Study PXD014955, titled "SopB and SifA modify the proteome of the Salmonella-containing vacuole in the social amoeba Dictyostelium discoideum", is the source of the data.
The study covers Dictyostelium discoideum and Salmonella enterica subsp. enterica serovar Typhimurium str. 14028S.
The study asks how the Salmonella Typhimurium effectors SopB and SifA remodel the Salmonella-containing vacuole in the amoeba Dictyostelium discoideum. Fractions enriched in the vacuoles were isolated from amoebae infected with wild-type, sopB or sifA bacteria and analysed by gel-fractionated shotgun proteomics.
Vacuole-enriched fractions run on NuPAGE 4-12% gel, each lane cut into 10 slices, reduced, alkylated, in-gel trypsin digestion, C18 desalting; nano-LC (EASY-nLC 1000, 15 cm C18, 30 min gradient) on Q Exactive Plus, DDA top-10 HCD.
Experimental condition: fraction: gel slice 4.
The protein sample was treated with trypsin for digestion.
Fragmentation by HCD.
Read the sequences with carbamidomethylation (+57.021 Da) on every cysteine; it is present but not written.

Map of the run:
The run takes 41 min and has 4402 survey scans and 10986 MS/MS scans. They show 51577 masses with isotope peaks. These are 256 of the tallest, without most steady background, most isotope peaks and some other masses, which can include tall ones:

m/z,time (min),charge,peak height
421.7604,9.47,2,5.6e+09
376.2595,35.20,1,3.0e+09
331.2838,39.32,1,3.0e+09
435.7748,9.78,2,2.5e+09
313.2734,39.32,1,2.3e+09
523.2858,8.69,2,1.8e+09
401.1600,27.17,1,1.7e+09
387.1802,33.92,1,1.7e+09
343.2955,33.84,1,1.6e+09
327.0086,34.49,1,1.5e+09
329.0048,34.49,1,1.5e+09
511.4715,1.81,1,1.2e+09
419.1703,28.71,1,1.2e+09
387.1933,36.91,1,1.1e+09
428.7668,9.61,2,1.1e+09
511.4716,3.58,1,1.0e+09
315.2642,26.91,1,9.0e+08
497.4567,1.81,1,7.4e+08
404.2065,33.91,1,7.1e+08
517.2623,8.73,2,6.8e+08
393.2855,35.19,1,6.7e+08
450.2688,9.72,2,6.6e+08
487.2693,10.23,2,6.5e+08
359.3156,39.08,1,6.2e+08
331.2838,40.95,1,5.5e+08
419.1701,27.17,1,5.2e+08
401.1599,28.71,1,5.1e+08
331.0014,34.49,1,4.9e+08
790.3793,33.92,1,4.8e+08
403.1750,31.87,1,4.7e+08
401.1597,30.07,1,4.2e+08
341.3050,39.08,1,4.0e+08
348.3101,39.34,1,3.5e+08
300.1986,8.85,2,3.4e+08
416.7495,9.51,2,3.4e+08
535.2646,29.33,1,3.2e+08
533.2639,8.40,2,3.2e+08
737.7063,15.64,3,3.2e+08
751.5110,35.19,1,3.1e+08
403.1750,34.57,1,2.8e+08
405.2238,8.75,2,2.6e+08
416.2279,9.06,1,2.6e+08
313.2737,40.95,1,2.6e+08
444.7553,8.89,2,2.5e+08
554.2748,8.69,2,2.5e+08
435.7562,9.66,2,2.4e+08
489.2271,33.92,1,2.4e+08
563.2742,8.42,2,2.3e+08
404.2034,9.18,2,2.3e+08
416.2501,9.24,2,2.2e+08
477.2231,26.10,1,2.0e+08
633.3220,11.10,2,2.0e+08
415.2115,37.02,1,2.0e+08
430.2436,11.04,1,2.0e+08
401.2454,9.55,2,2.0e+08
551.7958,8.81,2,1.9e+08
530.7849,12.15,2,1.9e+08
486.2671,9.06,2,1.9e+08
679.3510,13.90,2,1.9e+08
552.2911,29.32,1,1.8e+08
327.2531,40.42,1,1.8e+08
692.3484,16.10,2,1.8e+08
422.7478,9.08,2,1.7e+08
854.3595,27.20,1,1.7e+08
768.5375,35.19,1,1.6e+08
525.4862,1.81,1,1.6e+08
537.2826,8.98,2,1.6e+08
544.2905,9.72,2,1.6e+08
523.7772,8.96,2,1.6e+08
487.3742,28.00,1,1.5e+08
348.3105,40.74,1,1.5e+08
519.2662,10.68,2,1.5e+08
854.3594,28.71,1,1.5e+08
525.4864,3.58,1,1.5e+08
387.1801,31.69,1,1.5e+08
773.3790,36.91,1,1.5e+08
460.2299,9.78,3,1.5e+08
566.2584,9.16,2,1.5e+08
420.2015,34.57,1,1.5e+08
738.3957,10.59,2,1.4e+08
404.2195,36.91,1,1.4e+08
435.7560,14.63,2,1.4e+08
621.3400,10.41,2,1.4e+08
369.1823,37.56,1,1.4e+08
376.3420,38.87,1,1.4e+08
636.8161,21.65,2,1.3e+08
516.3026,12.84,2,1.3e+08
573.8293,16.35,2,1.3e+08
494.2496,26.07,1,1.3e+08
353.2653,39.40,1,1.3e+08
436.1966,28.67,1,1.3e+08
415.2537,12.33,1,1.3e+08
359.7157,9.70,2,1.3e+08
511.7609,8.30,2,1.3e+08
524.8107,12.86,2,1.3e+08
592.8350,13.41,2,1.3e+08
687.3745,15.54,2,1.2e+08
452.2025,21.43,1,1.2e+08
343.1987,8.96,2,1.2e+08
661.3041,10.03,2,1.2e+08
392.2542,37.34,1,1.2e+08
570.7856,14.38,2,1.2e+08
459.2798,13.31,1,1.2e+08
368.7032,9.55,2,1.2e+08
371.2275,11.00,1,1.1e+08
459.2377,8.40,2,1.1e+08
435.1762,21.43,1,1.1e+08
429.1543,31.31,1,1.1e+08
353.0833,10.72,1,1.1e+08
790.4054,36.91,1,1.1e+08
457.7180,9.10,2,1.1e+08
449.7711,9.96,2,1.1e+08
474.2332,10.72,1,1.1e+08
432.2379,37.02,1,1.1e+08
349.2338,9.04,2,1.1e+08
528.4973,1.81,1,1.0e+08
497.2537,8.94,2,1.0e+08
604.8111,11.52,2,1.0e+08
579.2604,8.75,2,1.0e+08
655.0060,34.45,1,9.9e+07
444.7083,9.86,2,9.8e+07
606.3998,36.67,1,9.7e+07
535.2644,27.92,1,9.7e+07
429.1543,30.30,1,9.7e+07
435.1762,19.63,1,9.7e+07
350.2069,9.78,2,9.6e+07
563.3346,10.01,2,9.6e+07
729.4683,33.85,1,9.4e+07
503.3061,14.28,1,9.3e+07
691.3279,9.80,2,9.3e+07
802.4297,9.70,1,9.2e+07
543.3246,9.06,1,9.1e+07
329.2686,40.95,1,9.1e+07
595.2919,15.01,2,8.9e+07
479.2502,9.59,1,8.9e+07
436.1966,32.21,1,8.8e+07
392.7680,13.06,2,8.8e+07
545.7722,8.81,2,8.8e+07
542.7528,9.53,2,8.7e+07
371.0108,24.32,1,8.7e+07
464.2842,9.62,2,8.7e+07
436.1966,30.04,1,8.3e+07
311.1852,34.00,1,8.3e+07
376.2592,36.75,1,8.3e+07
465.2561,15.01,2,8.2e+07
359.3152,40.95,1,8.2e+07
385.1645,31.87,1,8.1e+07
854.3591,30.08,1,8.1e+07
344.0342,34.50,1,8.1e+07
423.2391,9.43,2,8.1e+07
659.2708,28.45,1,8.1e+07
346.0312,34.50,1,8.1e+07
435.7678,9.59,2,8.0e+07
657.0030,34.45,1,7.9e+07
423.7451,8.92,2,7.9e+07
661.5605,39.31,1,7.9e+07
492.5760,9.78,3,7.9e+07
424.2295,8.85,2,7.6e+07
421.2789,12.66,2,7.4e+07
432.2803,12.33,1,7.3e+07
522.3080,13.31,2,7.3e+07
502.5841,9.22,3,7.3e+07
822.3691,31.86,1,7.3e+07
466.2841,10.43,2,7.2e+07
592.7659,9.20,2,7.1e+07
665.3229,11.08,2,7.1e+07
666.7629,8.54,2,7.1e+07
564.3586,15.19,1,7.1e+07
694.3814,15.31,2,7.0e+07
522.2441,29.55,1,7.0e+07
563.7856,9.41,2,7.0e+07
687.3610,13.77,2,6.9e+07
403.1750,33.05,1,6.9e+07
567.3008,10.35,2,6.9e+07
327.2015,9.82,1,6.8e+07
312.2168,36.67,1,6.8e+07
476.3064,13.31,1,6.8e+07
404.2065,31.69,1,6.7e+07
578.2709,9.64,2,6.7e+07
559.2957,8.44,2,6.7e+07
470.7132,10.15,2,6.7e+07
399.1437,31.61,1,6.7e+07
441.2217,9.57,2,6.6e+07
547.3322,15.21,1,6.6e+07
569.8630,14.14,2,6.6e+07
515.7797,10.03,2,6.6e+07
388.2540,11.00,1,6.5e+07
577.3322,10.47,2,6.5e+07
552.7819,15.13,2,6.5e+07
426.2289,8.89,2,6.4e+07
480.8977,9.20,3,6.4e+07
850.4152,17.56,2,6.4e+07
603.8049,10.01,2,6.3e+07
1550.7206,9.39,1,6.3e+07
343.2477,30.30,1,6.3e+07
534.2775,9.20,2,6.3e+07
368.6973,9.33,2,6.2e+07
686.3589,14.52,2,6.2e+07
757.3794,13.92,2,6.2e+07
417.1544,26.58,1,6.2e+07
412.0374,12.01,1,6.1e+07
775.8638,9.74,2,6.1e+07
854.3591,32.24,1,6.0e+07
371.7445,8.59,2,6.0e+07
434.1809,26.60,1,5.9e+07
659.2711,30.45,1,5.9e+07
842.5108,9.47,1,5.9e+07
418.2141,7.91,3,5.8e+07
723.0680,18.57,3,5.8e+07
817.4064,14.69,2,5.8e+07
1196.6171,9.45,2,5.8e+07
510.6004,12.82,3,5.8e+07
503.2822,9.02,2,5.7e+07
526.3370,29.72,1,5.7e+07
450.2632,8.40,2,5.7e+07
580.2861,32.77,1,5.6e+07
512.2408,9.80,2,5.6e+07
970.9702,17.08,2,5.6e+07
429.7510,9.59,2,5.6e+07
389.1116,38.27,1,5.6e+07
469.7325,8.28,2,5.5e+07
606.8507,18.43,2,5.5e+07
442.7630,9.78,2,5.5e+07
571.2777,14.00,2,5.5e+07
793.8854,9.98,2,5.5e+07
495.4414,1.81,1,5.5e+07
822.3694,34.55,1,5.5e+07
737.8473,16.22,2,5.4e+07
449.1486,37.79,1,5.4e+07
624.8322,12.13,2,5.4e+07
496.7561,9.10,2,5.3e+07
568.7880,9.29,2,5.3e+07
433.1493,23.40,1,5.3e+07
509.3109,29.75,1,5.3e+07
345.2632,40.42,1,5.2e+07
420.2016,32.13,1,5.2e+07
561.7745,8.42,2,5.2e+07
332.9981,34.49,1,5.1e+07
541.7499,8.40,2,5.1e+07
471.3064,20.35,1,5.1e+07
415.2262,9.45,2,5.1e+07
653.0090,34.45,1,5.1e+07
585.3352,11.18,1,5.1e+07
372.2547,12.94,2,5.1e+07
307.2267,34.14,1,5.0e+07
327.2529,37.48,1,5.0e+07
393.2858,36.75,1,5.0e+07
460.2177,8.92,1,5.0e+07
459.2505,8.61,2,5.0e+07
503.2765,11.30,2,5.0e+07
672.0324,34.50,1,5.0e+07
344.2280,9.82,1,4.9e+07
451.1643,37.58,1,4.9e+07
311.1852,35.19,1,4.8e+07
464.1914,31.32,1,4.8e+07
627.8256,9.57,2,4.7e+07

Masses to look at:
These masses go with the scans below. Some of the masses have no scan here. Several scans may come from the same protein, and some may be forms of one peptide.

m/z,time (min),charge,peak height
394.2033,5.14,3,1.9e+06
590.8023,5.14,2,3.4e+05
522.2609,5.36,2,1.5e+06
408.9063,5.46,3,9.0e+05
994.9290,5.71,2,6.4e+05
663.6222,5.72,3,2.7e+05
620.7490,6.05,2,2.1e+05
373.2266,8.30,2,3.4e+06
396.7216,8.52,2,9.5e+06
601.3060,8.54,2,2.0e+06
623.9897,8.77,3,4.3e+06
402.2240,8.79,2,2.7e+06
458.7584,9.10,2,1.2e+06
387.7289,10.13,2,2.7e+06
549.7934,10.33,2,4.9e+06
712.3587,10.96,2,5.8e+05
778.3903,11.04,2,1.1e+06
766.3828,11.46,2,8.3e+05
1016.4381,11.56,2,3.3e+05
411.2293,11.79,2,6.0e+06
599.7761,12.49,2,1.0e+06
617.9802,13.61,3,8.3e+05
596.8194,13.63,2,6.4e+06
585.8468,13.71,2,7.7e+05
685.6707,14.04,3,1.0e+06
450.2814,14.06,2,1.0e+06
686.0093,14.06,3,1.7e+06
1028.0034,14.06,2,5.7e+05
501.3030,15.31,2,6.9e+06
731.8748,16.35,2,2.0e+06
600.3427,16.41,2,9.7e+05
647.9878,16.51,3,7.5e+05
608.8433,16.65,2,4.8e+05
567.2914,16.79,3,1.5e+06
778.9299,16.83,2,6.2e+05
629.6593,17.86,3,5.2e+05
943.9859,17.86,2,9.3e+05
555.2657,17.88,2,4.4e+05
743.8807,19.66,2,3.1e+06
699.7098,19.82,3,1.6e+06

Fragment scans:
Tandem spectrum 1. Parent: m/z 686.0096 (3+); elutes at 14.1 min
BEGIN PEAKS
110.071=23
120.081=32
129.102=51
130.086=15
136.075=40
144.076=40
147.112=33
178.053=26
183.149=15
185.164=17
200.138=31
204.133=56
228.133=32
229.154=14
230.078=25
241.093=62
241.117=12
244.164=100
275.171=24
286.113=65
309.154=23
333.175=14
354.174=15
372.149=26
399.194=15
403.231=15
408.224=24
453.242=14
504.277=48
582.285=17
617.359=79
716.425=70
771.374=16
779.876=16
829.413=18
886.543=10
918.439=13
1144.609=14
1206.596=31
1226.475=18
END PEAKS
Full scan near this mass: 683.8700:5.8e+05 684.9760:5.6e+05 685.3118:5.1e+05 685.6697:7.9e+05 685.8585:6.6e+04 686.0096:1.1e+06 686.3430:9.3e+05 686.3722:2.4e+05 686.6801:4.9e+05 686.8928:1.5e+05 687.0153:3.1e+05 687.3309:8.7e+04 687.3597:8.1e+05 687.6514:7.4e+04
Matches:
#1 AANDPIDENDNGLVLTQAGK with an M+1 precursor [85%]
From: Calnexin (cnxA, Q55BA8)
Assignments:
mz,ion
147.112,y1
204.133,y2
275.171,y3
403.231,y4
504.277,y5
617.359,y6
716.425,y7
372.149,b4
582.285,b6
1226.475,b12
129.102,y1-18
130.086,y1-17

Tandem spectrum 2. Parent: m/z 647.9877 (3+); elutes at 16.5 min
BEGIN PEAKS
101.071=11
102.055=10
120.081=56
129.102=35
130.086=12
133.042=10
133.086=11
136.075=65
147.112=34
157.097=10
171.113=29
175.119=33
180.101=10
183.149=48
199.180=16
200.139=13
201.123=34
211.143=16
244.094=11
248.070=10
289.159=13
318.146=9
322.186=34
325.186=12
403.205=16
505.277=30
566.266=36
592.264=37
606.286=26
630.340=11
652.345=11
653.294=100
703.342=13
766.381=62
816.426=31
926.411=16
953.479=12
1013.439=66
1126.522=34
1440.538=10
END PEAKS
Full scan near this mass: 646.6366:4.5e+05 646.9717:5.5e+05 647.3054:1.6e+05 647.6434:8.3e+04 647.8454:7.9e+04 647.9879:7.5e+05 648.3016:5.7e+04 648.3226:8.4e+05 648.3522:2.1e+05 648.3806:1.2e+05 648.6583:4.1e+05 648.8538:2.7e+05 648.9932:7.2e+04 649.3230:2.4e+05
Matches:
#1 LSNYQPLISCLSYNNR [99%]
From: Vacuolar protein sorting-associated protein 35 (vps35, Q54C24)
Assignments:
mz,ion
175.119,y1
289.159,y2
403.205,y3
566.266,y4
653.294,y5
766.381,y6
926.411,y7
1013.439,y8
1126.522,y9
201.123,b2
606.286,b5
703.342,b6
816.426,b7
318.146,y5-18^2
183.149,int(PL-28)
211.143,int(PL)
248.070,int(SC)
101.071,immonium Q
133.042,immonium C(cam)
136.075,immonium Y

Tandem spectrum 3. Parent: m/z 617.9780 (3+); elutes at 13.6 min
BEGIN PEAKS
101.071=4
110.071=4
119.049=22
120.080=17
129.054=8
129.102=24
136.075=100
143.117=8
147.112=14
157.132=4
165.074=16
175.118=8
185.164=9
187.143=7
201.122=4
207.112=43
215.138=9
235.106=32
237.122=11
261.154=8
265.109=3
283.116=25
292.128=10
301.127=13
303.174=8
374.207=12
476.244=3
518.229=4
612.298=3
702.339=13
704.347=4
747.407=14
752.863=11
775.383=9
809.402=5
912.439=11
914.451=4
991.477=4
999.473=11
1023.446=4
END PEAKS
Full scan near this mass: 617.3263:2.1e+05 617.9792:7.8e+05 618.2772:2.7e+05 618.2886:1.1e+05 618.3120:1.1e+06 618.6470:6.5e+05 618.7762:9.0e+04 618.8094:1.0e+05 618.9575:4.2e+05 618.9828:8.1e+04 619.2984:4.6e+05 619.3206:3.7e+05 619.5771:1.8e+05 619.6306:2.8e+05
Matches:
#1 YAITYQLSHAIDNTNK [99%]
From: Calnexin (cnxA, Q55BA8)
Assignments:
mz,ion
147.112,y1
261.154,y2
476.244,y4
704.347,y6
775.383,y7
912.439,y8
999.473,y9
702.339,y12^2
752.863,y13^2
809.402,y14^2
235.106,b2
612.298,b5
129.102,y1-18
207.112,a2
187.143,int(IT-28)
201.122,int(LS)
215.138,int(IT)
292.128,int(YQ)
101.071,immonium Q
110.071,immonium H
136.075,immonium Y

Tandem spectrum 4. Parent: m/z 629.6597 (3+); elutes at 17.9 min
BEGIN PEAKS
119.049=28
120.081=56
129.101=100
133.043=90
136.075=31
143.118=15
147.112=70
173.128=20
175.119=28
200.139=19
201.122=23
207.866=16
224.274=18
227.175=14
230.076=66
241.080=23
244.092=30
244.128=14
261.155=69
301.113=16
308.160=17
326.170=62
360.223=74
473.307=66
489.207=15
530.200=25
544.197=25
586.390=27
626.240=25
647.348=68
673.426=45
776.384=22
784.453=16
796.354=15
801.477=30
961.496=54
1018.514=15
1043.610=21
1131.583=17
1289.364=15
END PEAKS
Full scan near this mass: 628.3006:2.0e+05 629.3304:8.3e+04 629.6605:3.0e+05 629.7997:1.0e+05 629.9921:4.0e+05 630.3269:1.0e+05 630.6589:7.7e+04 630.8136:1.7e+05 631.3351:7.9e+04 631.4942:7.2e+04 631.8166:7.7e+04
Matches:
#1 DNANEVLGLCQSIIVNK [99%]
From: Vacuolar protein sorting-associated protein 35 (vps35, Q54C24)
Assignments:
mz,ion
147.112,y1
261.155,y2
360.223,y3
473.307,y4
586.390,y5
673.426,y6
801.477,y7
230.076,b2
301.113,b3
544.197,b5
129.101,y1-18
244.128,y2-17
784.453,y7-17
626.240,b6-17
173.128,int(SI-28)
201.122,int(SI)
227.175,int(II)
244.092,int(NE)
489.207,int(LCQS)
133.043,immonium C(cam)

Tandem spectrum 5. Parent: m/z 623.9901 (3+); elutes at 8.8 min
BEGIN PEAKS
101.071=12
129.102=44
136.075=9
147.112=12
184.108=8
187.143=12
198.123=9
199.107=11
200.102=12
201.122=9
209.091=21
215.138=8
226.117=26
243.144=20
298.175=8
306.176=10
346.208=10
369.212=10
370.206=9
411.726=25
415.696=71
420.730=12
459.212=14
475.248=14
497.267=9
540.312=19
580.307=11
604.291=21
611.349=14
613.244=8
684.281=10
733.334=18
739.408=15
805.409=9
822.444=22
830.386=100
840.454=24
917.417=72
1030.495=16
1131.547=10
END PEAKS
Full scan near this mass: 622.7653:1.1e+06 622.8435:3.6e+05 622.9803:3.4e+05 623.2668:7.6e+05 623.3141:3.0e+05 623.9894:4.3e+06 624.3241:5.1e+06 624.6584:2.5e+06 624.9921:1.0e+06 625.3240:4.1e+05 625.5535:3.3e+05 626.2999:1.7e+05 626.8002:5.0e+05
Matches:
#1 NKPTVAQTLSPEEEQAK [99%]
From: Vacuolar protein sorting-associated protein 35 (vps35, Q54C24)
Assignments:
mz,ion
147.112,y1
346.208,y3
475.248,y4
604.291,y5
733.334,y6
830.386,y7
415.696,y7^2
917.417,y8
459.212,y8^2
1030.495,y9
1131.547,y10
243.144,b2
540.312,b5
611.349,b6
306.176,b6^2
739.408,b7
370.206,b7^2
840.454,b8
420.730,b8^2
129.102,y1-18
201.122,y2-17
805.409,y15-18^2
226.117,b2-17
822.444,b8-18
411.726,b8-18^2
187.143,int(TL-28)
199.107,int(PT)
200.102,int(AQ)
215.138,int(TL)
298.175,int(PTV)
369.212,int(PTVA)
497.267,int(PTVAQ)
613.244,int(PEEEQ)
684.281,int(PEEEQA)
101.071,immonium Q

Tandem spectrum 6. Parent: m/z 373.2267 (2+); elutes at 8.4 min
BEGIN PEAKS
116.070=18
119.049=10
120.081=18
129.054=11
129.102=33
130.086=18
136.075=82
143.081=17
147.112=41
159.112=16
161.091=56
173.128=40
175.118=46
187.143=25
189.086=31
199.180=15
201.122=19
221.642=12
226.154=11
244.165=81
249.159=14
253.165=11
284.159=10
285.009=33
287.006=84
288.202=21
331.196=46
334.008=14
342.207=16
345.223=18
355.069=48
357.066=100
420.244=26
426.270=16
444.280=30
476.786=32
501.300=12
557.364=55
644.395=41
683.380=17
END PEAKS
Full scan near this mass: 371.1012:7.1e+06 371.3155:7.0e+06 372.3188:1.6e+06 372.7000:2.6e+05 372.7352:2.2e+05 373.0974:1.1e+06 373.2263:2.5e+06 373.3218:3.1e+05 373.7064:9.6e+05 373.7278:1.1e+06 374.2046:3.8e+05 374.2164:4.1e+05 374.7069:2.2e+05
Matches:
#1 TSLLSPK [99%]
From: Vacuolar protein sorting-associated protein 35 (vps35, Q54C24)
Assignments:
mz,ion
147.112,y1
244.165,y2
331.196,y3
444.280,y4
557.364,y5
644.395,y6
189.086,b2
129.102,y1-18
130.086,y1-17
226.154,y2-18
426.270,y4-18
284.159,b3-18
161.091,a2

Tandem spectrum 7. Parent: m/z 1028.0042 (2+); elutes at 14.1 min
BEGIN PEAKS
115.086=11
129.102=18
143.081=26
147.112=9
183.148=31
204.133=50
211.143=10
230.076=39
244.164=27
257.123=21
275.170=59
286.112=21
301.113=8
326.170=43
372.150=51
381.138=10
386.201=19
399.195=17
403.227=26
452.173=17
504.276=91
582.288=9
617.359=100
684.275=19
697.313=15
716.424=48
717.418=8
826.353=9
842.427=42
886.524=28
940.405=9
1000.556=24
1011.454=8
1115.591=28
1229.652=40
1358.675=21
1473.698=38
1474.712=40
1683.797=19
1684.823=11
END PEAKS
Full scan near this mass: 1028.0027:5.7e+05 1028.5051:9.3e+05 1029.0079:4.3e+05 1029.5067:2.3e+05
Matches:
#1 AANDPIDENDNGLVLTQAGK [99%]
From: Calnexin (cnxA, Q55BA8)
Assignments:
mz,ion
147.112,y1
204.133,y2
275.170,y3
403.227,y4
504.276,y5
617.359,y6
716.424,y7
886.524,y9
1115.591,y11
1229.652,y12
1358.675,y13
1473.698,y14
842.427,y16^2
143.081,b2
257.123,b3
372.150,b4
582.288,b6
697.313,b7
826.353,b8
940.405,b9
129.102,y1-18
386.201,y4-17
452.173,b5-17
115.086,a2
183.148,int(PI-28)
211.143,int(PI)
230.076,int(ND)
301.113,int(AND)
326.170,int(DPI)
684.275,int(PIDEND)
1474.712,y14 isotope

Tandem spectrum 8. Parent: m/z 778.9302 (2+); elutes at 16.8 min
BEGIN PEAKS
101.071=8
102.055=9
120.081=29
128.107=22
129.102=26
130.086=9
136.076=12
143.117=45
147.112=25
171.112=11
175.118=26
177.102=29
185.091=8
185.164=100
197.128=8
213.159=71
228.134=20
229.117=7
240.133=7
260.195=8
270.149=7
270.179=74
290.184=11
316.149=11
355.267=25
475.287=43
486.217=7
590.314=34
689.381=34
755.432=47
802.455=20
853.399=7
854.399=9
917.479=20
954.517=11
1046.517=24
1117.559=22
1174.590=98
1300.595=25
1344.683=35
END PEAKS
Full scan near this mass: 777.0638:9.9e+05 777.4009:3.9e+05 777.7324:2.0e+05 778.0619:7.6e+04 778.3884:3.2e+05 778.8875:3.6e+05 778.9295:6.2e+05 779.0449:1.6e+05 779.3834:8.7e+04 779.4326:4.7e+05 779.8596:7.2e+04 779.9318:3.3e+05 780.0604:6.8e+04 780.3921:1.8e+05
Matches:
#1 LVGIGAEDIVDSQLK [99%]
From: Gelation factor (abpC, P13466)
Assignments:
mz,ion
147.112,y1
260.195,y2
475.287,y4
590.314,y5
689.381,y6
802.455,y7
917.479,y8
1046.517,y9
1117.559,y10
1174.590,y11
1344.683,y13
213.159,b2
270.179,b3
129.102,y1-18
130.086,y1-17
185.164,a2
143.117,int(GI-28)
171.112,int(GI)
228.134,int(GIG)
229.117,int(DI)
101.071,immonium Q
102.055,immonium E

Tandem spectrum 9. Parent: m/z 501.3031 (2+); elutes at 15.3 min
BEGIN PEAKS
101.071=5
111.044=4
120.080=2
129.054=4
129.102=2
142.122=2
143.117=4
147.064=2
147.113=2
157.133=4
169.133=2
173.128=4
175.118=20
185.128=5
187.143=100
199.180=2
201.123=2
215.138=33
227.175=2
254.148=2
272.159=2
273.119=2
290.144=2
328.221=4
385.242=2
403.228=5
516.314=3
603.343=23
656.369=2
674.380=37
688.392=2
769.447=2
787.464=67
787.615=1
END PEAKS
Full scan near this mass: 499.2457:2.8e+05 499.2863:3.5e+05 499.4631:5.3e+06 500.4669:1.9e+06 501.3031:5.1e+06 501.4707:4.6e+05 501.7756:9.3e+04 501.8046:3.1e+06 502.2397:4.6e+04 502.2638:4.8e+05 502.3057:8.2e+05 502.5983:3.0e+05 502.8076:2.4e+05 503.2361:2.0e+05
Matches:
#1 TIIASLIDR [99%]
From: Vacuolar protein sorting-associated protein 35 (vps35, Q54C24)
Assignments:
mz,ion
175.118,y1
290.144,y2
403.228,y3
516.314,y4
603.343,y5
674.380,y6
787.464,y7
215.138,b2
328.221,b3
273.119,y2-17
656.369,y6-18
769.447,y7-18
187.143,a2
157.133,int(IA-28)
173.128,int(SL-28)
185.128,int(IA)
199.180,int(II-28)
201.123,int(SL)
227.175,int(II)
254.148,int(IAS-18)
272.159,int(IAS)
385.242,int(IIAS)

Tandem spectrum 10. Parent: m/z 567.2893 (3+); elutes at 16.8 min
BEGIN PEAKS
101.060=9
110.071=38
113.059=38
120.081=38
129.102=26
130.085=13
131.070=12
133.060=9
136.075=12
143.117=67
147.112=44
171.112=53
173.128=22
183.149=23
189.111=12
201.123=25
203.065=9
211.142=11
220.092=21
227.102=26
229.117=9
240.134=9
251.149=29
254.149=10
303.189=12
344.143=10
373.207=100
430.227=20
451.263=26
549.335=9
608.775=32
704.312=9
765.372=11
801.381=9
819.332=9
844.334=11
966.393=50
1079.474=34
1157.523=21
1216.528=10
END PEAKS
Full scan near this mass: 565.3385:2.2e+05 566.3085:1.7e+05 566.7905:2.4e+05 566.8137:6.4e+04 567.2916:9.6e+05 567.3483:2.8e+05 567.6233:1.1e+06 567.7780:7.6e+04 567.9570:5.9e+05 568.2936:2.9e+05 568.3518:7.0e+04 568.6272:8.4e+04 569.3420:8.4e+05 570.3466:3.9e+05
Matches:
#1 VASLIHLFDSEDPEK [99%]
From: Vacuolar protein sorting-associated protein 35 (vps35, Q54C24)
Assignments:
mz,ion
147.112,y1
373.207,y3
704.312,y6
819.332,y7
966.393,y8
1079.474,y9
1216.528,y10
608.775,y10^2
765.372,y13^2
171.112,b2
129.102,y1-18
130.085,y1-17
344.143,y6-17^2
240.134,b3-18
143.117,a2
173.128,int(SL-28)
201.123,int(SL)
203.065,int(DS)
227.102,int(PE)
251.149,int(IH)
451.263,int(SLIH)
110.071,immonium H
120.081,immonium F

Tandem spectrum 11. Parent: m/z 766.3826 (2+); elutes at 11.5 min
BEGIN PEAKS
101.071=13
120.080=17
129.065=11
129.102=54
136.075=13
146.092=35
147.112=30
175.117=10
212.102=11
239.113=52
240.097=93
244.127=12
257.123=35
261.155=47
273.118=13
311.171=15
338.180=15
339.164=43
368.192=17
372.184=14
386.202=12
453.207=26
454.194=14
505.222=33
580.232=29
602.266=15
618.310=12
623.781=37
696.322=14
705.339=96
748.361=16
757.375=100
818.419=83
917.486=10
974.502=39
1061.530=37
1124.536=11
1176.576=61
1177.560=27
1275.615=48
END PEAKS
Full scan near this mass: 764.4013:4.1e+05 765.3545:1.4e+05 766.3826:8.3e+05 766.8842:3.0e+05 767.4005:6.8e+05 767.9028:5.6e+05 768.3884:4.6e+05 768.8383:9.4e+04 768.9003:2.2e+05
Matches:
#1 QQVDSGVISLDENK [99%]
From: Vacuolar protein sorting-associated protein 35 (vps35, Q54C24)
Assignments:
mz,ion
147.112,y1
261.155,y2
505.222,y4
618.310,y5
705.339,y6
818.419,y7
917.486,y8
974.502,y9
1061.530,y10
1176.576,y11
257.123,b2
129.102,y1-18
244.127,y2-17
372.184,y3-18
239.113,b2-18
240.097,b2-17
338.180,b3-18
339.164,b3-17
453.207,b4-18
454.194,b4-17
696.322,b7-18
1124.536,b11-18
101.071,a1
757.375,precursor-18^2

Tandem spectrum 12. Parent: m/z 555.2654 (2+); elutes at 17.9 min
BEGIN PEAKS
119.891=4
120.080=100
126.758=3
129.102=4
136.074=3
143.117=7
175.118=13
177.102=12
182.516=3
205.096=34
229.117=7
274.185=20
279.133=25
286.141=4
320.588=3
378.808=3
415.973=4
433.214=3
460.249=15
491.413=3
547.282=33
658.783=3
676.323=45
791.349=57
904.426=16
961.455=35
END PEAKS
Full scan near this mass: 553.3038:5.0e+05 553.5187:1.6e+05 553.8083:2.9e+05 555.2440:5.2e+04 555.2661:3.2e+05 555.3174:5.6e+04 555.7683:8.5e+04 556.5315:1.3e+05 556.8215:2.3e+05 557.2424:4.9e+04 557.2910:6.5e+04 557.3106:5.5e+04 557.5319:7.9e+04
Matches: unassigned

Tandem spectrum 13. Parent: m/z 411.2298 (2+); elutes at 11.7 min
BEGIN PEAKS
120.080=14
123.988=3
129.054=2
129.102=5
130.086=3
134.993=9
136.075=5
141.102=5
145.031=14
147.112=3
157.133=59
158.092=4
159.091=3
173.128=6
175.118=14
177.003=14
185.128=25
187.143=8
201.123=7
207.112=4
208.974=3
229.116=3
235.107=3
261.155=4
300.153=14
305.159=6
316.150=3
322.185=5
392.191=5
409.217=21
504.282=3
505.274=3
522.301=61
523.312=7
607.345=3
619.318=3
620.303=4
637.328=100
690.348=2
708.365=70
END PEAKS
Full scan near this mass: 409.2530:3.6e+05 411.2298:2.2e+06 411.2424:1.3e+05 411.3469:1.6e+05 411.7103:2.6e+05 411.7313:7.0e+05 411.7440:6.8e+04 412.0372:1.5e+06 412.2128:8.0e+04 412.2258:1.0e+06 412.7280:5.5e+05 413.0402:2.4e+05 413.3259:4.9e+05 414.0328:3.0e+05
Matches:
#1 LADLSFR [99%]
From: Vacuolar protein sorting-associated protein 35 (vps35, Q54C24)
Assignments:
mz,ion
175.118,y1
322.185,y2
409.217,y3
522.301,y4
637.328,y5
708.365,y6
185.128,b2
300.153,b3
158.092,y1-17
305.159,y2-17
392.191,y3-17
505.274,y4-17
619.318,y5-18
620.303,y5-17
690.348,y6-18
157.133,a2
173.128,int(LS-28)
201.123,int(LS)
207.112,int(SF-28)
229.116,int(DL)
235.107,int(SF)
316.150,int(DLS)
120.080,immonium F

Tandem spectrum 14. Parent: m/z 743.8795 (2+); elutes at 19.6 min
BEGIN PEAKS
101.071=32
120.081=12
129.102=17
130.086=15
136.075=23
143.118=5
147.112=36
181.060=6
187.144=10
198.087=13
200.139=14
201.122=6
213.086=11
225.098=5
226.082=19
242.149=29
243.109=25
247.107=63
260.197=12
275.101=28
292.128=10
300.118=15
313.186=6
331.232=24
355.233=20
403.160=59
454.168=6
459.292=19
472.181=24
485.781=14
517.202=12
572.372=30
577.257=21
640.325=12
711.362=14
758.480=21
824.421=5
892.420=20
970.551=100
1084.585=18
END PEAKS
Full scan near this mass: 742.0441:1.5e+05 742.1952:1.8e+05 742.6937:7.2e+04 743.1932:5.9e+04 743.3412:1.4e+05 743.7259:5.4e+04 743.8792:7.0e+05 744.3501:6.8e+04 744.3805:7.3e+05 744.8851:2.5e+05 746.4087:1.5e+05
Matches:
#1 [Gln->pyro-Glu]-QYQNPDSVLQALK [99%]
From: Vacuolar protein sorting-associated protein 35 (vps35, Q54C24)
Assignments:
mz,ion
147.112,y1
260.197,y2
331.232,y3
459.292,y4
572.372,y5
758.480,y7
970.551,y9
485.781,y9^2
1084.585,y10
275.101,b2
403.160,b3
517.202,b4
129.102,y1-18
130.086,y1-17
247.107,a2
213.086,int(PD)
242.149,int(LQ)
243.109,int(QN)
292.128,int(YQ)
300.118,int(PDS)
313.186,int(LQA)
640.325,int(PDSVLQ)
101.071,immonium Q
136.075,immonium Y

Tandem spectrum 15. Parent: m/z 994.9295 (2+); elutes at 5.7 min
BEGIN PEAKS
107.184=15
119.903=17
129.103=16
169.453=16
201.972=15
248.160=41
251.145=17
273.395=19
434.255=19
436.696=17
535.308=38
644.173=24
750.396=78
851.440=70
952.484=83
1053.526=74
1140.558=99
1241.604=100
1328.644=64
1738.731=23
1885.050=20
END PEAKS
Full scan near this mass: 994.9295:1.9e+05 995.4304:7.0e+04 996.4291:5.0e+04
Matches:
#1 SDDDNNSTSTTTTNTSVTK [99%]
From: Calnexin (cnxA, Q55BA8)
Assignments:
mz,ion
248.160,y2
434.255,y4
535.308,y5
750.396,y7
851.440,y8
952.484,y9
1053.526,y10
1140.558,y11
1241.604,y12
1328.644,y13
644.173,b6-17

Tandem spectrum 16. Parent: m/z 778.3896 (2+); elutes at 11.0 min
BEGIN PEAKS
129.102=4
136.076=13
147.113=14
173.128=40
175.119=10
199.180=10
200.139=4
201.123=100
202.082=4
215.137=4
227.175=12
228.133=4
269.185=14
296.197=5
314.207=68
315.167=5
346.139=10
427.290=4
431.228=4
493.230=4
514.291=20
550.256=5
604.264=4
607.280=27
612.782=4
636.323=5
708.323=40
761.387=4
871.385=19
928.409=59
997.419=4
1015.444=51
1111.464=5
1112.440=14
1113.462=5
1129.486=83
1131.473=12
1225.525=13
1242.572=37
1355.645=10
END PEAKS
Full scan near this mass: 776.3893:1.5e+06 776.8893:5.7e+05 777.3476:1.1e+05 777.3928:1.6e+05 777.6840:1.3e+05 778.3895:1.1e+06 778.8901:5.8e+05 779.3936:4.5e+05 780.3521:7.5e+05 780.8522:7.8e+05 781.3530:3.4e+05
Matches:
#1 SLILNSGYTGGGSSSR [99%]
From: Leucine-rich repeat-containing protein (DDB_G0278629, Q54YK2)
Assignments:
mz,ion
175.119,y1
493.230,y5
550.256,y6
607.280,y7
708.323,y8
871.385,y9
928.409,y10
1015.444,y11
1129.486,y12
1242.572,y13
1355.645,y14
201.123,b2
314.207,b3
427.290,b4
997.419,y11-18
1111.464,y12-18
1112.440,y12-17
1225.525,y13-17
612.782,y13-18^2
296.197,b3-18
173.128,a2
199.180,int(LI-28)
200.139,int(LN-28)
202.082,int(NS)
227.175,int(LI)
228.133,int(LN)
315.167,int(LNS)
136.076,immonium Y

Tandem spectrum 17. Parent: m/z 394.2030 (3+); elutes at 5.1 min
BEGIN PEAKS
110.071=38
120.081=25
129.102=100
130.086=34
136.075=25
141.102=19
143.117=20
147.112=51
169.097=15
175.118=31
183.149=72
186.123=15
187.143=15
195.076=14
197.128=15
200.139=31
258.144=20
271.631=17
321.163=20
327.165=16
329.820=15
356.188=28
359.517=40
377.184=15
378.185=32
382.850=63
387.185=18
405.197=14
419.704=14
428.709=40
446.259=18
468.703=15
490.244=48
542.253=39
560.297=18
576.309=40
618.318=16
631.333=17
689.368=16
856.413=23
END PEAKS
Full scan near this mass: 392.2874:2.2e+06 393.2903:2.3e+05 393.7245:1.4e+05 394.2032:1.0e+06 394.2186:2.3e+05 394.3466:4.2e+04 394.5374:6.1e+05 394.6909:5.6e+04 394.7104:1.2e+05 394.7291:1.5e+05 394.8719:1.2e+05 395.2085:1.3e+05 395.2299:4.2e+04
Matches:
#1 NPITNVHEEK [99%]
From: Calnexin (cnxA, Q55BA8)
Assignments:
mz,ion
147.112,y1
405.197,y3
542.253,y4
271.631,y4^2
321.163,y5^2
378.185,y6^2
856.413,y7
428.709,y7^2
356.188,y9^3
129.102,y1-18
130.086,y1-17
258.144,y2-18
387.185,y3-18
419.704,y7-18^2
195.076,b2-17
110.071,immonium H

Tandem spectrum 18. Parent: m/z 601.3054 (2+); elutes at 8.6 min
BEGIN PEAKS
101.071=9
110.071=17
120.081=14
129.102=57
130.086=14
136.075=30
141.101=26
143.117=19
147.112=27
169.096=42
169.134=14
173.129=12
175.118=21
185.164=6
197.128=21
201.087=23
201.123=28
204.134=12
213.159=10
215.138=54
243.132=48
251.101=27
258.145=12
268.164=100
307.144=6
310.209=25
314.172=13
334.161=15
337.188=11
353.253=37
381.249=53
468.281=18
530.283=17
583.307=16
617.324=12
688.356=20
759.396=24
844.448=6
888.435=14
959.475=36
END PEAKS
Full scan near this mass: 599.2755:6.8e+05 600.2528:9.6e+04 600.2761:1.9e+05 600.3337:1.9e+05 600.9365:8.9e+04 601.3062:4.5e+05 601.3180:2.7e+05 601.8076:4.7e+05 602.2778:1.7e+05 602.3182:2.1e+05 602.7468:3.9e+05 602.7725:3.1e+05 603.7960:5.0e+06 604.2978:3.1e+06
Matches:
#1 LEAEAAAAQAEK [99%]
From: Uncharacterized abhydrolase domain-containing protein DDB_G0269086 (DDB_G0269086, Q55EQ3)
Assignments:
mz,ion
147.112,y1
617.324,y6
688.356,y7
759.396,y8
888.435,y9
959.475,y10
243.132,b2
314.172,b3
129.102,y1-18
130.086,y1-17
258.145,y2-18
215.138,a2
101.071,immonium Q

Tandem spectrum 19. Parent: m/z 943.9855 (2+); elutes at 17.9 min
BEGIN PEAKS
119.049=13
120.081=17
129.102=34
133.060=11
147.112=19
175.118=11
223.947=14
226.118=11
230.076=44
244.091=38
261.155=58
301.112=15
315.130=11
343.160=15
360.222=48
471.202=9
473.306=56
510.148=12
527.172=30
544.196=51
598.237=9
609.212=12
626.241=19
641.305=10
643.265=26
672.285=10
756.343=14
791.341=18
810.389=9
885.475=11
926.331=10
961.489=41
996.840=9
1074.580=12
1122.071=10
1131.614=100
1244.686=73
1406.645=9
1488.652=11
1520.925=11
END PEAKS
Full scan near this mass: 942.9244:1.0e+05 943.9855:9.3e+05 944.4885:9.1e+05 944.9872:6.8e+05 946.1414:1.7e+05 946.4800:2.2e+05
The same neutral mass as scan 4, at another charge and at about the same time. Recurring here: scan 4's b2, b3, b5, y1, y2, y3 and y4.
Matches:
#1 DNANEVLGLCQSIIVNK [99%]
From: Vacuolar protein sorting-associated protein 35 (vps35, Q54C24)
Assignments:
mz,ion
147.112,y1
261.155,y2
360.222,y3
473.306,y4
1074.580,y9
1131.614,y10
1244.686,y11
230.076,b2
301.112,b3
544.196,b5
643.265,b6
756.343,b7
129.102,y1-18
527.172,b5-17
626.241,b6-17
244.091,int(NE)
315.130,int(ANE)
343.160,int(NEV)

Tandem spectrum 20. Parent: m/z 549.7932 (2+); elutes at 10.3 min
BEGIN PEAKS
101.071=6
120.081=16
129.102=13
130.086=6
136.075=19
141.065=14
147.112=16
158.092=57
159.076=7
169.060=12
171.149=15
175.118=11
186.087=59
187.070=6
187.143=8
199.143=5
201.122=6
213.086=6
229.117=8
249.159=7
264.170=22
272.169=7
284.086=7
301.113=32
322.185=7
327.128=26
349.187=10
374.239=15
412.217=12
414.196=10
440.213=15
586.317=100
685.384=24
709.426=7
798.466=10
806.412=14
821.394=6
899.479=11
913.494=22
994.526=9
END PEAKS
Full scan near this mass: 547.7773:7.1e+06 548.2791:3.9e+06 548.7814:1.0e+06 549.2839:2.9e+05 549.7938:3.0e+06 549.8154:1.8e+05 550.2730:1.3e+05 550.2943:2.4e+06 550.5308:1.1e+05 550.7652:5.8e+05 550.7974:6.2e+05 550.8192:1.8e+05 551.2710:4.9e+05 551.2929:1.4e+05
Matches:
#1 NADLVPDNIK [99%]
From: Vacuolar protein sorting-associated protein 35 (vps35, Q54C24)
Assignments:
mz,ion
147.112,y1
374.239,y3
586.317,y5
685.384,y6
798.466,y7
913.494,y8
186.087,b2
301.113,b3
414.196,b4
129.102,y1-18
130.086,y1-17
169.060,b2-17
284.086,b3-17
158.092,a2
159.076,int(AD-28)
187.070,int(AD)
201.122,int(DL-28)
213.086,int(PD)
229.117,int(DL)
327.128,int(PDN)
440.213,int(PDNI)

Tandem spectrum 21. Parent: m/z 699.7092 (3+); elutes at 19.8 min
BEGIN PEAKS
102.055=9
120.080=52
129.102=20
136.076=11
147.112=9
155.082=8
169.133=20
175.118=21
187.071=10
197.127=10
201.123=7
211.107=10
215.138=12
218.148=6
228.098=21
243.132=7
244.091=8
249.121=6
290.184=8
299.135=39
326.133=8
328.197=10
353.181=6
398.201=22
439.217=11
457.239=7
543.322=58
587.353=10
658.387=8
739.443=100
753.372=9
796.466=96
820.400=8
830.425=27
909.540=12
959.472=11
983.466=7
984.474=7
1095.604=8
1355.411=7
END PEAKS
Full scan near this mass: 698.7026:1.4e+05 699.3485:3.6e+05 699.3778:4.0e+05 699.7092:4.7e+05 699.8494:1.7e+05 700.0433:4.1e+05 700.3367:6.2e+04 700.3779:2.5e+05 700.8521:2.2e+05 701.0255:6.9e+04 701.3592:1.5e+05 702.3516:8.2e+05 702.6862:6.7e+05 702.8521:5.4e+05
Matches: no confident match

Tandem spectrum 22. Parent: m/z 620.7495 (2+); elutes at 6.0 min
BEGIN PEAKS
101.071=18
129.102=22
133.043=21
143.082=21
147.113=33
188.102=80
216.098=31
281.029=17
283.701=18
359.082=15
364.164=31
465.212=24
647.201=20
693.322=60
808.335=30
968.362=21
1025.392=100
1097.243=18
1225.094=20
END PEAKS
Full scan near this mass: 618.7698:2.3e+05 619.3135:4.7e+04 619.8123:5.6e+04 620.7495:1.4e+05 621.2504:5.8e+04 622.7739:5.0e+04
Matches:
#1 NTGCDDLTGCK [99%]
From: Protein psiL (psiL, Q86HT1)
Assignments:
mz,ion
147.113,y1
364.164,y3
465.212,y4
693.322,y6
1025.392,y9
216.098,b2
129.102,y1-18
188.102,a2
133.043,immonium C(cam)

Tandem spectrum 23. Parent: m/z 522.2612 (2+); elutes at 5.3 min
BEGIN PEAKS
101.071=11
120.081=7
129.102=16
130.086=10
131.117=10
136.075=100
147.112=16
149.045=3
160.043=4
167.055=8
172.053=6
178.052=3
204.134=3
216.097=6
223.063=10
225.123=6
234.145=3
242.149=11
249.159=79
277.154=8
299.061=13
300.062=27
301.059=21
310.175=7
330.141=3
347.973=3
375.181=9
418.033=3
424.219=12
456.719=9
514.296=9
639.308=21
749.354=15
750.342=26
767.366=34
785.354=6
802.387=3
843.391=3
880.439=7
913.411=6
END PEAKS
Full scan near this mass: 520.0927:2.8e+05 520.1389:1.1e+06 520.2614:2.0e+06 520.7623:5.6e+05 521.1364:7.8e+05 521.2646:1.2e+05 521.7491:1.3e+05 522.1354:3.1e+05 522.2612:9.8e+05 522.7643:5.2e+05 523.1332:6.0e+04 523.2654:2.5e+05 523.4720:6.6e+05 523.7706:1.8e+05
Matches:
#1 YIQSQNYK [99%]
From: Vacuolar protein sorting-associated protein 35 (vps35, Q54C24)
Assignments:
mz,ion
147.112,y1
310.175,y2
424.219,y3
639.308,y5
767.366,y6
277.154,b2
129.102,y1-18
130.086,y1-17
749.354,y6-18
750.342,y6-17
375.181,y6-18^2
249.159,a2
216.097,int(QS)
242.149,int(IQ)
330.141,int(SQN)
101.071,immonium Q
136.075,immonium Y

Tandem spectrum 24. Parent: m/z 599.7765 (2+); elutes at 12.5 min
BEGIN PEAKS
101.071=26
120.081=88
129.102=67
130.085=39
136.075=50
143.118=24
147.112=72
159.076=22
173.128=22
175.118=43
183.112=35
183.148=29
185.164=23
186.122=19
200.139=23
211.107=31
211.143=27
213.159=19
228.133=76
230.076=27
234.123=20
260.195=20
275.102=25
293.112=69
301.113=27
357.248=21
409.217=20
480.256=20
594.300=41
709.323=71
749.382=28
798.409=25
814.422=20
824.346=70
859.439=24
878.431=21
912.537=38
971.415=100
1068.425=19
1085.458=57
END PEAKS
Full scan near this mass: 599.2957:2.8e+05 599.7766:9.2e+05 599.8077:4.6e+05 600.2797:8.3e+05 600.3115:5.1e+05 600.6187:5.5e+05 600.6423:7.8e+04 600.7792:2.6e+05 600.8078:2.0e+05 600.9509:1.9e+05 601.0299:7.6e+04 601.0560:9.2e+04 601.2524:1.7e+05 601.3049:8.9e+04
Matches:
#1 INFDDNASFR [99%]
From: Succinate--CoA ligase [GDP-forming] subunit beta, mitochondrial (scsB, Q869S7)
Assignments:
mz,ion
175.118,y1
409.217,y3
480.256,y4
594.300,y5
709.323,y6
824.346,y7
971.415,y8
1085.458,y9
228.133,b2
1068.425,y9-17
211.107,b2-17
200.139,a2
159.076,int(AS)
230.076,int(DN)
301.113,int(DNA)
120.081,immonium F

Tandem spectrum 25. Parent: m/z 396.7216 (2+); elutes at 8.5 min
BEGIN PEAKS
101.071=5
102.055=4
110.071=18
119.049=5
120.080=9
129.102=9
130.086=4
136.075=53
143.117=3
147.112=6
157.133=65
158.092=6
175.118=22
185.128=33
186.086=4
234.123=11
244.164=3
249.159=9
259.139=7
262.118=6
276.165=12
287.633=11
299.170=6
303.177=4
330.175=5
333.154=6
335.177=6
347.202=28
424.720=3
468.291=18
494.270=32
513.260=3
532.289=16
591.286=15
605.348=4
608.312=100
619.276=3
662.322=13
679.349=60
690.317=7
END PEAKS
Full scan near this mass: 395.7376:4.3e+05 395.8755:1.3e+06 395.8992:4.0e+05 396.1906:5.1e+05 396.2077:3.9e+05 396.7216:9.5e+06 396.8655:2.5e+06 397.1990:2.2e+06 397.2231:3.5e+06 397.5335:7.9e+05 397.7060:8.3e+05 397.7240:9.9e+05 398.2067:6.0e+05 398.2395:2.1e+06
Matches:
#1 LANFATR [99%]
From: Vacuolar protein sorting-associated protein 35 (vps35, Q54C24)
Assignments:
mz,ion
175.118,y1
276.165,y2
347.202,y3
494.270,y4
608.312,y5
679.349,y6
185.128,b2
299.170,b3
158.092,y1-17
259.139,y2-17
330.175,y3-17
591.286,y5-17
662.322,y6-17
157.133,a2
186.086,int(AN)
234.123,int(NF-28)
262.118,int(NF)
333.154,int(ANF)
120.080,immonium F

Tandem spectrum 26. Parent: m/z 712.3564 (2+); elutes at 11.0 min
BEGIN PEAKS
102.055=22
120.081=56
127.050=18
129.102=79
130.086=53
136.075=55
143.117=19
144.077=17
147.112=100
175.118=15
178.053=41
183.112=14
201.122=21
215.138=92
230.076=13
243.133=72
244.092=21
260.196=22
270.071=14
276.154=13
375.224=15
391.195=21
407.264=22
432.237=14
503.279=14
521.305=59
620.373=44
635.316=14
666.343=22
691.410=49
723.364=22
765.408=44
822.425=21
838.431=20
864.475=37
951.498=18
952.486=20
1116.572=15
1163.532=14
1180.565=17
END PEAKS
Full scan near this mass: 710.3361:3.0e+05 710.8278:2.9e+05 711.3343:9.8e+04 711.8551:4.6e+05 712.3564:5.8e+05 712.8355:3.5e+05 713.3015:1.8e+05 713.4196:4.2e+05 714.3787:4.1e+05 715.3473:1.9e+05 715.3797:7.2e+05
Matches:
#1 IENNNM[Oxidation]AVNFIK with an M+1 precursor [99%]
From: Gelation factor (abpC, P13466)
Assignments:
mz,ion
147.112,y1
260.196,y2
407.264,y3
521.305,y4
620.373,y5
691.410,y6
952.486,y8
1180.565,y10
243.133,b2
129.102,y1-18
130.086,y1-17
1116.572,y10-64
215.138,a2
244.092,int(EN)
102.055,immonium E
120.081,immonium F

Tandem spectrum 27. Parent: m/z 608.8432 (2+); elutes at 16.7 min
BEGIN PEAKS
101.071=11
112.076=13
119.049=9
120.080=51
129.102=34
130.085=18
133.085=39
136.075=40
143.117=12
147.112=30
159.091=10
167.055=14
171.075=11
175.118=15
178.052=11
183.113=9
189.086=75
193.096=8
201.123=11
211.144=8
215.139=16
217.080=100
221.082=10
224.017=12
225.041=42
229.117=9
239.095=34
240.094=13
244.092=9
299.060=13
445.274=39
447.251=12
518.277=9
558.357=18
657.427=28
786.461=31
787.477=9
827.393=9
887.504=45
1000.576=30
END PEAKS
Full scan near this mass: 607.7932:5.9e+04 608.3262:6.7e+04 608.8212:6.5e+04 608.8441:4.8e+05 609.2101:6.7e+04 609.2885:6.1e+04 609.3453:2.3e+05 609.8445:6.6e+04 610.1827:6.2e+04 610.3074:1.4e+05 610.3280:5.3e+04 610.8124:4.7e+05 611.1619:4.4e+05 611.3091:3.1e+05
Matches:
#1 SEITEVLGQIK [99%]
From: Exocyst complex component 3 (exoc3, Q54BP6)
Assignments:
mz,ion
147.112,y1
445.274,y4
558.357,y5
657.427,y6
786.461,y7
887.504,y8
1000.576,y9
217.080,b2
129.102,y1-18
130.085,y1-17
189.086,a2
201.123,int(EV-28)
215.139,int(IT)
229.117,int(EV)
101.071,immonium Q

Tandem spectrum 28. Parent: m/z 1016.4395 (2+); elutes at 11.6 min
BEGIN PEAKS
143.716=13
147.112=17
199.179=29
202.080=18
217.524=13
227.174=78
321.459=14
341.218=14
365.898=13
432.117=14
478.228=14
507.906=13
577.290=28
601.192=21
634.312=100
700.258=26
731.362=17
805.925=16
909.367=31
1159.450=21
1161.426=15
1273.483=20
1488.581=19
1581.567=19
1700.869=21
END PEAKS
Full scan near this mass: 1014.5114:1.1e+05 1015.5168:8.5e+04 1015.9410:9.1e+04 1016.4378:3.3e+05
Matches:
#1 ILNSDSQNSYCDGPGFEK with an M+1 precursor [90%]
From: Gelation factor (abpC, P13466)
Assignments:
mz,ion
147.112,y1
577.290,y5
634.312,y6
909.367,y8
1159.450,y10
1273.483,y11
1488.581,y13
227.174,b2
341.218,b3
199.179,a2
202.080,int(NS)

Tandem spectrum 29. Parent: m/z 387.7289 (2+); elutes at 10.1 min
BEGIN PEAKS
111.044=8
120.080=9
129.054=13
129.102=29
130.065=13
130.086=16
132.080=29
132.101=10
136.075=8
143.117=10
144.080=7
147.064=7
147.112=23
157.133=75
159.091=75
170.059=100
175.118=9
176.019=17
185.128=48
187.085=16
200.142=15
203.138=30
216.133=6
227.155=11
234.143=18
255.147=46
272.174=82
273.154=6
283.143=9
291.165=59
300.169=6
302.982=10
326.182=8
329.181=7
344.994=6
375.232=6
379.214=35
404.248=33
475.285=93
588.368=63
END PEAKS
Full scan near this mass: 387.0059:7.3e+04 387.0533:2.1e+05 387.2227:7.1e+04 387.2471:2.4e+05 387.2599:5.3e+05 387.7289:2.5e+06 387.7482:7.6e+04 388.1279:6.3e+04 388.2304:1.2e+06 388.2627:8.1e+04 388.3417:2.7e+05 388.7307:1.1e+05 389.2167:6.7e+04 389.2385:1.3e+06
Matches:
#1 WIAIGSK [99%]
From: Vacuolar protein sorting-associated protein 35 (vps35, Q54C24)
Assignments:
mz,ion
147.112,y1
234.143,y2
291.165,y3
404.248,y4
475.285,y5
588.368,y6
300.169,b2
129.102,y1-18
130.086,y1-17
216.133,y2-18
273.154,y3-18
272.174,a2
379.214,precursor-17^2
157.133,int(IA-28)
185.128,int(IA)
329.181,int(AIGS)
159.091,immonium W

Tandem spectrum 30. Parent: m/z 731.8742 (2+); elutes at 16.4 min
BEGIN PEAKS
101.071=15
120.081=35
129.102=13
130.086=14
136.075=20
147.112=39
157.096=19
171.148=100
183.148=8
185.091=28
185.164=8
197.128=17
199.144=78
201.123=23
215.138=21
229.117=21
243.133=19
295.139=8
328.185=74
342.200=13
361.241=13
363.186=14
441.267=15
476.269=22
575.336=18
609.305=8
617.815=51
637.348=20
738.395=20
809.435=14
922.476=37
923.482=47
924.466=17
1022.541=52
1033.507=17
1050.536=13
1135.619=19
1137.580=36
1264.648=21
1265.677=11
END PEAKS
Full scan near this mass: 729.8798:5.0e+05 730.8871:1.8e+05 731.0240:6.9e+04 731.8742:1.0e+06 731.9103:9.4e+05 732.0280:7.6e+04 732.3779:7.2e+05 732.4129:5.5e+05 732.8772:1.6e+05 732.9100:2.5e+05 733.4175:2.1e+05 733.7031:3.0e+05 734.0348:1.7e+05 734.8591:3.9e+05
Matches:
#1 LDPSQGDIFETIK [99%]
From: Calnexin (cnxA, Q55BA8)
Assignments:
mz,ion
147.112,y1
361.241,y3
637.348,y5
922.476,y8
1050.536,y9
1137.580,y10
617.815,y11^2
229.117,b2
129.102,y1-18
130.086,y1-17
1033.507,y9-17
609.305,y11-17^2
201.123,a2
101.071,immonium Q
120.081,immonium F

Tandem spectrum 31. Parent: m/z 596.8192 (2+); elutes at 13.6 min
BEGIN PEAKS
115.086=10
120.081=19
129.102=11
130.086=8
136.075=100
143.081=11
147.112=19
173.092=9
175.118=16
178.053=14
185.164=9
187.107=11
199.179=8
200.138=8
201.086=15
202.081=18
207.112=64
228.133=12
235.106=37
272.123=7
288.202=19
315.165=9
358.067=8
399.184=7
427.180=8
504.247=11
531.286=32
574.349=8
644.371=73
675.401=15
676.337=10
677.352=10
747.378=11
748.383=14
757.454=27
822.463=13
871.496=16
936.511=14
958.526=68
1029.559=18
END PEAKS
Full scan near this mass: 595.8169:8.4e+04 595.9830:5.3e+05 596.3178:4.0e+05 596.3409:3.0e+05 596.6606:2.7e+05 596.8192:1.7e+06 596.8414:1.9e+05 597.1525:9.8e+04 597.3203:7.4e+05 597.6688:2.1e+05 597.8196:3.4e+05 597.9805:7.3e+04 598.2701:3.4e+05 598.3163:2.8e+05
Matches:
#1 YASNIINELR [99%]
From: Vacuolar protein sorting-associated protein 35 (vps35, Q54C24)
Assignments:
mz,ion
175.118,y1
288.202,y2
531.286,y4
644.371,y5
757.454,y6
871.496,y7
958.526,y8
1029.559,y9
235.106,b2
207.112,a2
200.138,int(NI-28)
202.081,int(SN)
228.133,int(NI)
315.165,int(SNI)
136.075,immonium Y

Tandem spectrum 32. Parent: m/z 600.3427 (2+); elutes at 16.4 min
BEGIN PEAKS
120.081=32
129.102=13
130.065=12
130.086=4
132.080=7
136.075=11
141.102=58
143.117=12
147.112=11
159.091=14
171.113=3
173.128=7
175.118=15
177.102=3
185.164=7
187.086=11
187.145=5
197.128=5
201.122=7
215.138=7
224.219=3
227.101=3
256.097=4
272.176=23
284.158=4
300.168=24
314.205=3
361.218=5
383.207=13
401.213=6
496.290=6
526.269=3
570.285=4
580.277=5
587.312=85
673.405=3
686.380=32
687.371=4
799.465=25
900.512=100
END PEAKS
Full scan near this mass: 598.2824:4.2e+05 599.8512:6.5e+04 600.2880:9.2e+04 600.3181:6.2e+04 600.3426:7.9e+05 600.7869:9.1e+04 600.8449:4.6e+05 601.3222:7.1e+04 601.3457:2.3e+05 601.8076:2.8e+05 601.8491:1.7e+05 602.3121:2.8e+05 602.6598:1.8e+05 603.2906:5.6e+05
Matches:
#1 IWTLVPESVR [99%]
From: Large ribosomal subunit protein uL15 (rpl27a, P48160)
Assignments:
mz,ion
175.118,y1
361.218,y3
587.312,y5
686.380,y6
799.465,y7
900.512,y8
300.168,b2
401.213,b3
570.285,y5-17
383.207,b3-18
496.290,b4-18
272.176,a2
187.145,int(TL-28)
197.128,int(VP)
215.138,int(TL)
227.101,int(PE)
314.205,int(TLV)
159.091,immonium W

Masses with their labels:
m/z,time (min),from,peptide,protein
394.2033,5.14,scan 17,NPITNVHEEK,cnxA
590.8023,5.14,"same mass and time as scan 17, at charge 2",NPITNVHEEK,cnxA
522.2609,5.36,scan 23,YIQSQNYK,vps35
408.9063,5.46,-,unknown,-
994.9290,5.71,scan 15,SDDDNNSTSTTTTNTSVTK,cnxA
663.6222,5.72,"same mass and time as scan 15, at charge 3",SDDDNNSTSTTTTNTSVTK,cnxA
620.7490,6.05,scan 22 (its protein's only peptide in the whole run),NTGCDDLTGCK,psiL (rests on one peptide)
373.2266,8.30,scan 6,TSLLSPK,vps35
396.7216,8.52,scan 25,LANFATR,vps35
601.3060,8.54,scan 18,LEAEAAAAQAEK,DDB_G0269086
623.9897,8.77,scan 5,NKPTVAQTLSPEEEQAK,vps35
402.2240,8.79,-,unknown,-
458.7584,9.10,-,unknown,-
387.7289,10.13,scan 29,WIAIGSK,vps35
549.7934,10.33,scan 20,NADLVPDNIK,vps35
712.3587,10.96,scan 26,IENNNM[Oxidation]AVNFIK with an M+1 precursor,abpC
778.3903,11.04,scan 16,SLILNSGYTGGGSSSR,Leucine-rich repeat-containing protein (Q54YK2)
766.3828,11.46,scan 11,QQVDSGVISLDENK,vps35
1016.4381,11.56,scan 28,ILNSDSQNSYCDGPGFEK with an M+1 precursor,abpC
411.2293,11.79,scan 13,LADLSFR,vps35
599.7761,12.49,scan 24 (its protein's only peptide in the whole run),INFDDNASFR,scsB (rests on one peptide)
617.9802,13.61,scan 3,YAITYQLSHAIDNTNK,cnxA
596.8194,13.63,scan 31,YASNIINELR,vps35
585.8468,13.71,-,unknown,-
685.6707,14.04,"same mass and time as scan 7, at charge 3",AANDPIDENDNGLVLTQAGK,cnxA
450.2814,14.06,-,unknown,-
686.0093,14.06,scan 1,AANDPIDENDNGLVLTQAGK with an M+1 precursor,cnxA
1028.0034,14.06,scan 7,AANDPIDENDNGLVLTQAGK,cnxA
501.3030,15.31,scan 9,TIIASLIDR,vps35
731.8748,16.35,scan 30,LDPSQGDIFETIK,cnxA
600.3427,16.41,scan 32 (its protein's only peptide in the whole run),IWTLVPESVR,rpl27a (rests on one peptide)
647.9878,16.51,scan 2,LSNYQPLISCLSYNNR,vps35
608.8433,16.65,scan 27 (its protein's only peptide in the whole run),SEITEVLGQIK,exoc3 (rests on one peptide)
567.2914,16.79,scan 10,VASLIHLFDSEDPEK,vps35
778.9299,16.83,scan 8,LVGIGAEDIVDSQLK,abpC
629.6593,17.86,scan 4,DNANEVLGLCQSIIVNK,vps35
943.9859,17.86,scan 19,DNANEVLGLCQSIIVNK,vps35
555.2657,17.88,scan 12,unknown,-
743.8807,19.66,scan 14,[Gln->pyro-Glu]-QYQNPDSVLQALK,vps35
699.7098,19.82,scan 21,unknown,-

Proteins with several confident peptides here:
- Scans 1, 3, 7, 15, 17 and 30: 5 peptides of Calnexin (cnxA, Q55BA8). These scans cover residues 58-77, 79-94, 158-167, 422-434 and 479-497 of its 536 residues.
- Scans 2, 4, 5, 6, 9, 10, 11, 13, 14, 19, 20, 23, 25, 29 and 31: 14 peptides of Vacuolar protein sorting-associated protein 35 (vps35, Q54C24). These scans cover residues 5-21, 52-68, 300-325, 369-385, 419-434, 493-507, 547-567, 584-590, 690-702 and 770-777 of its 781 residues.
- Scans 8, 26 and 28: 3 peptides of Gelation factor (abpC, P13466). These scans cover residues 72-83, 89-103 and 446-463 of its 857 residues.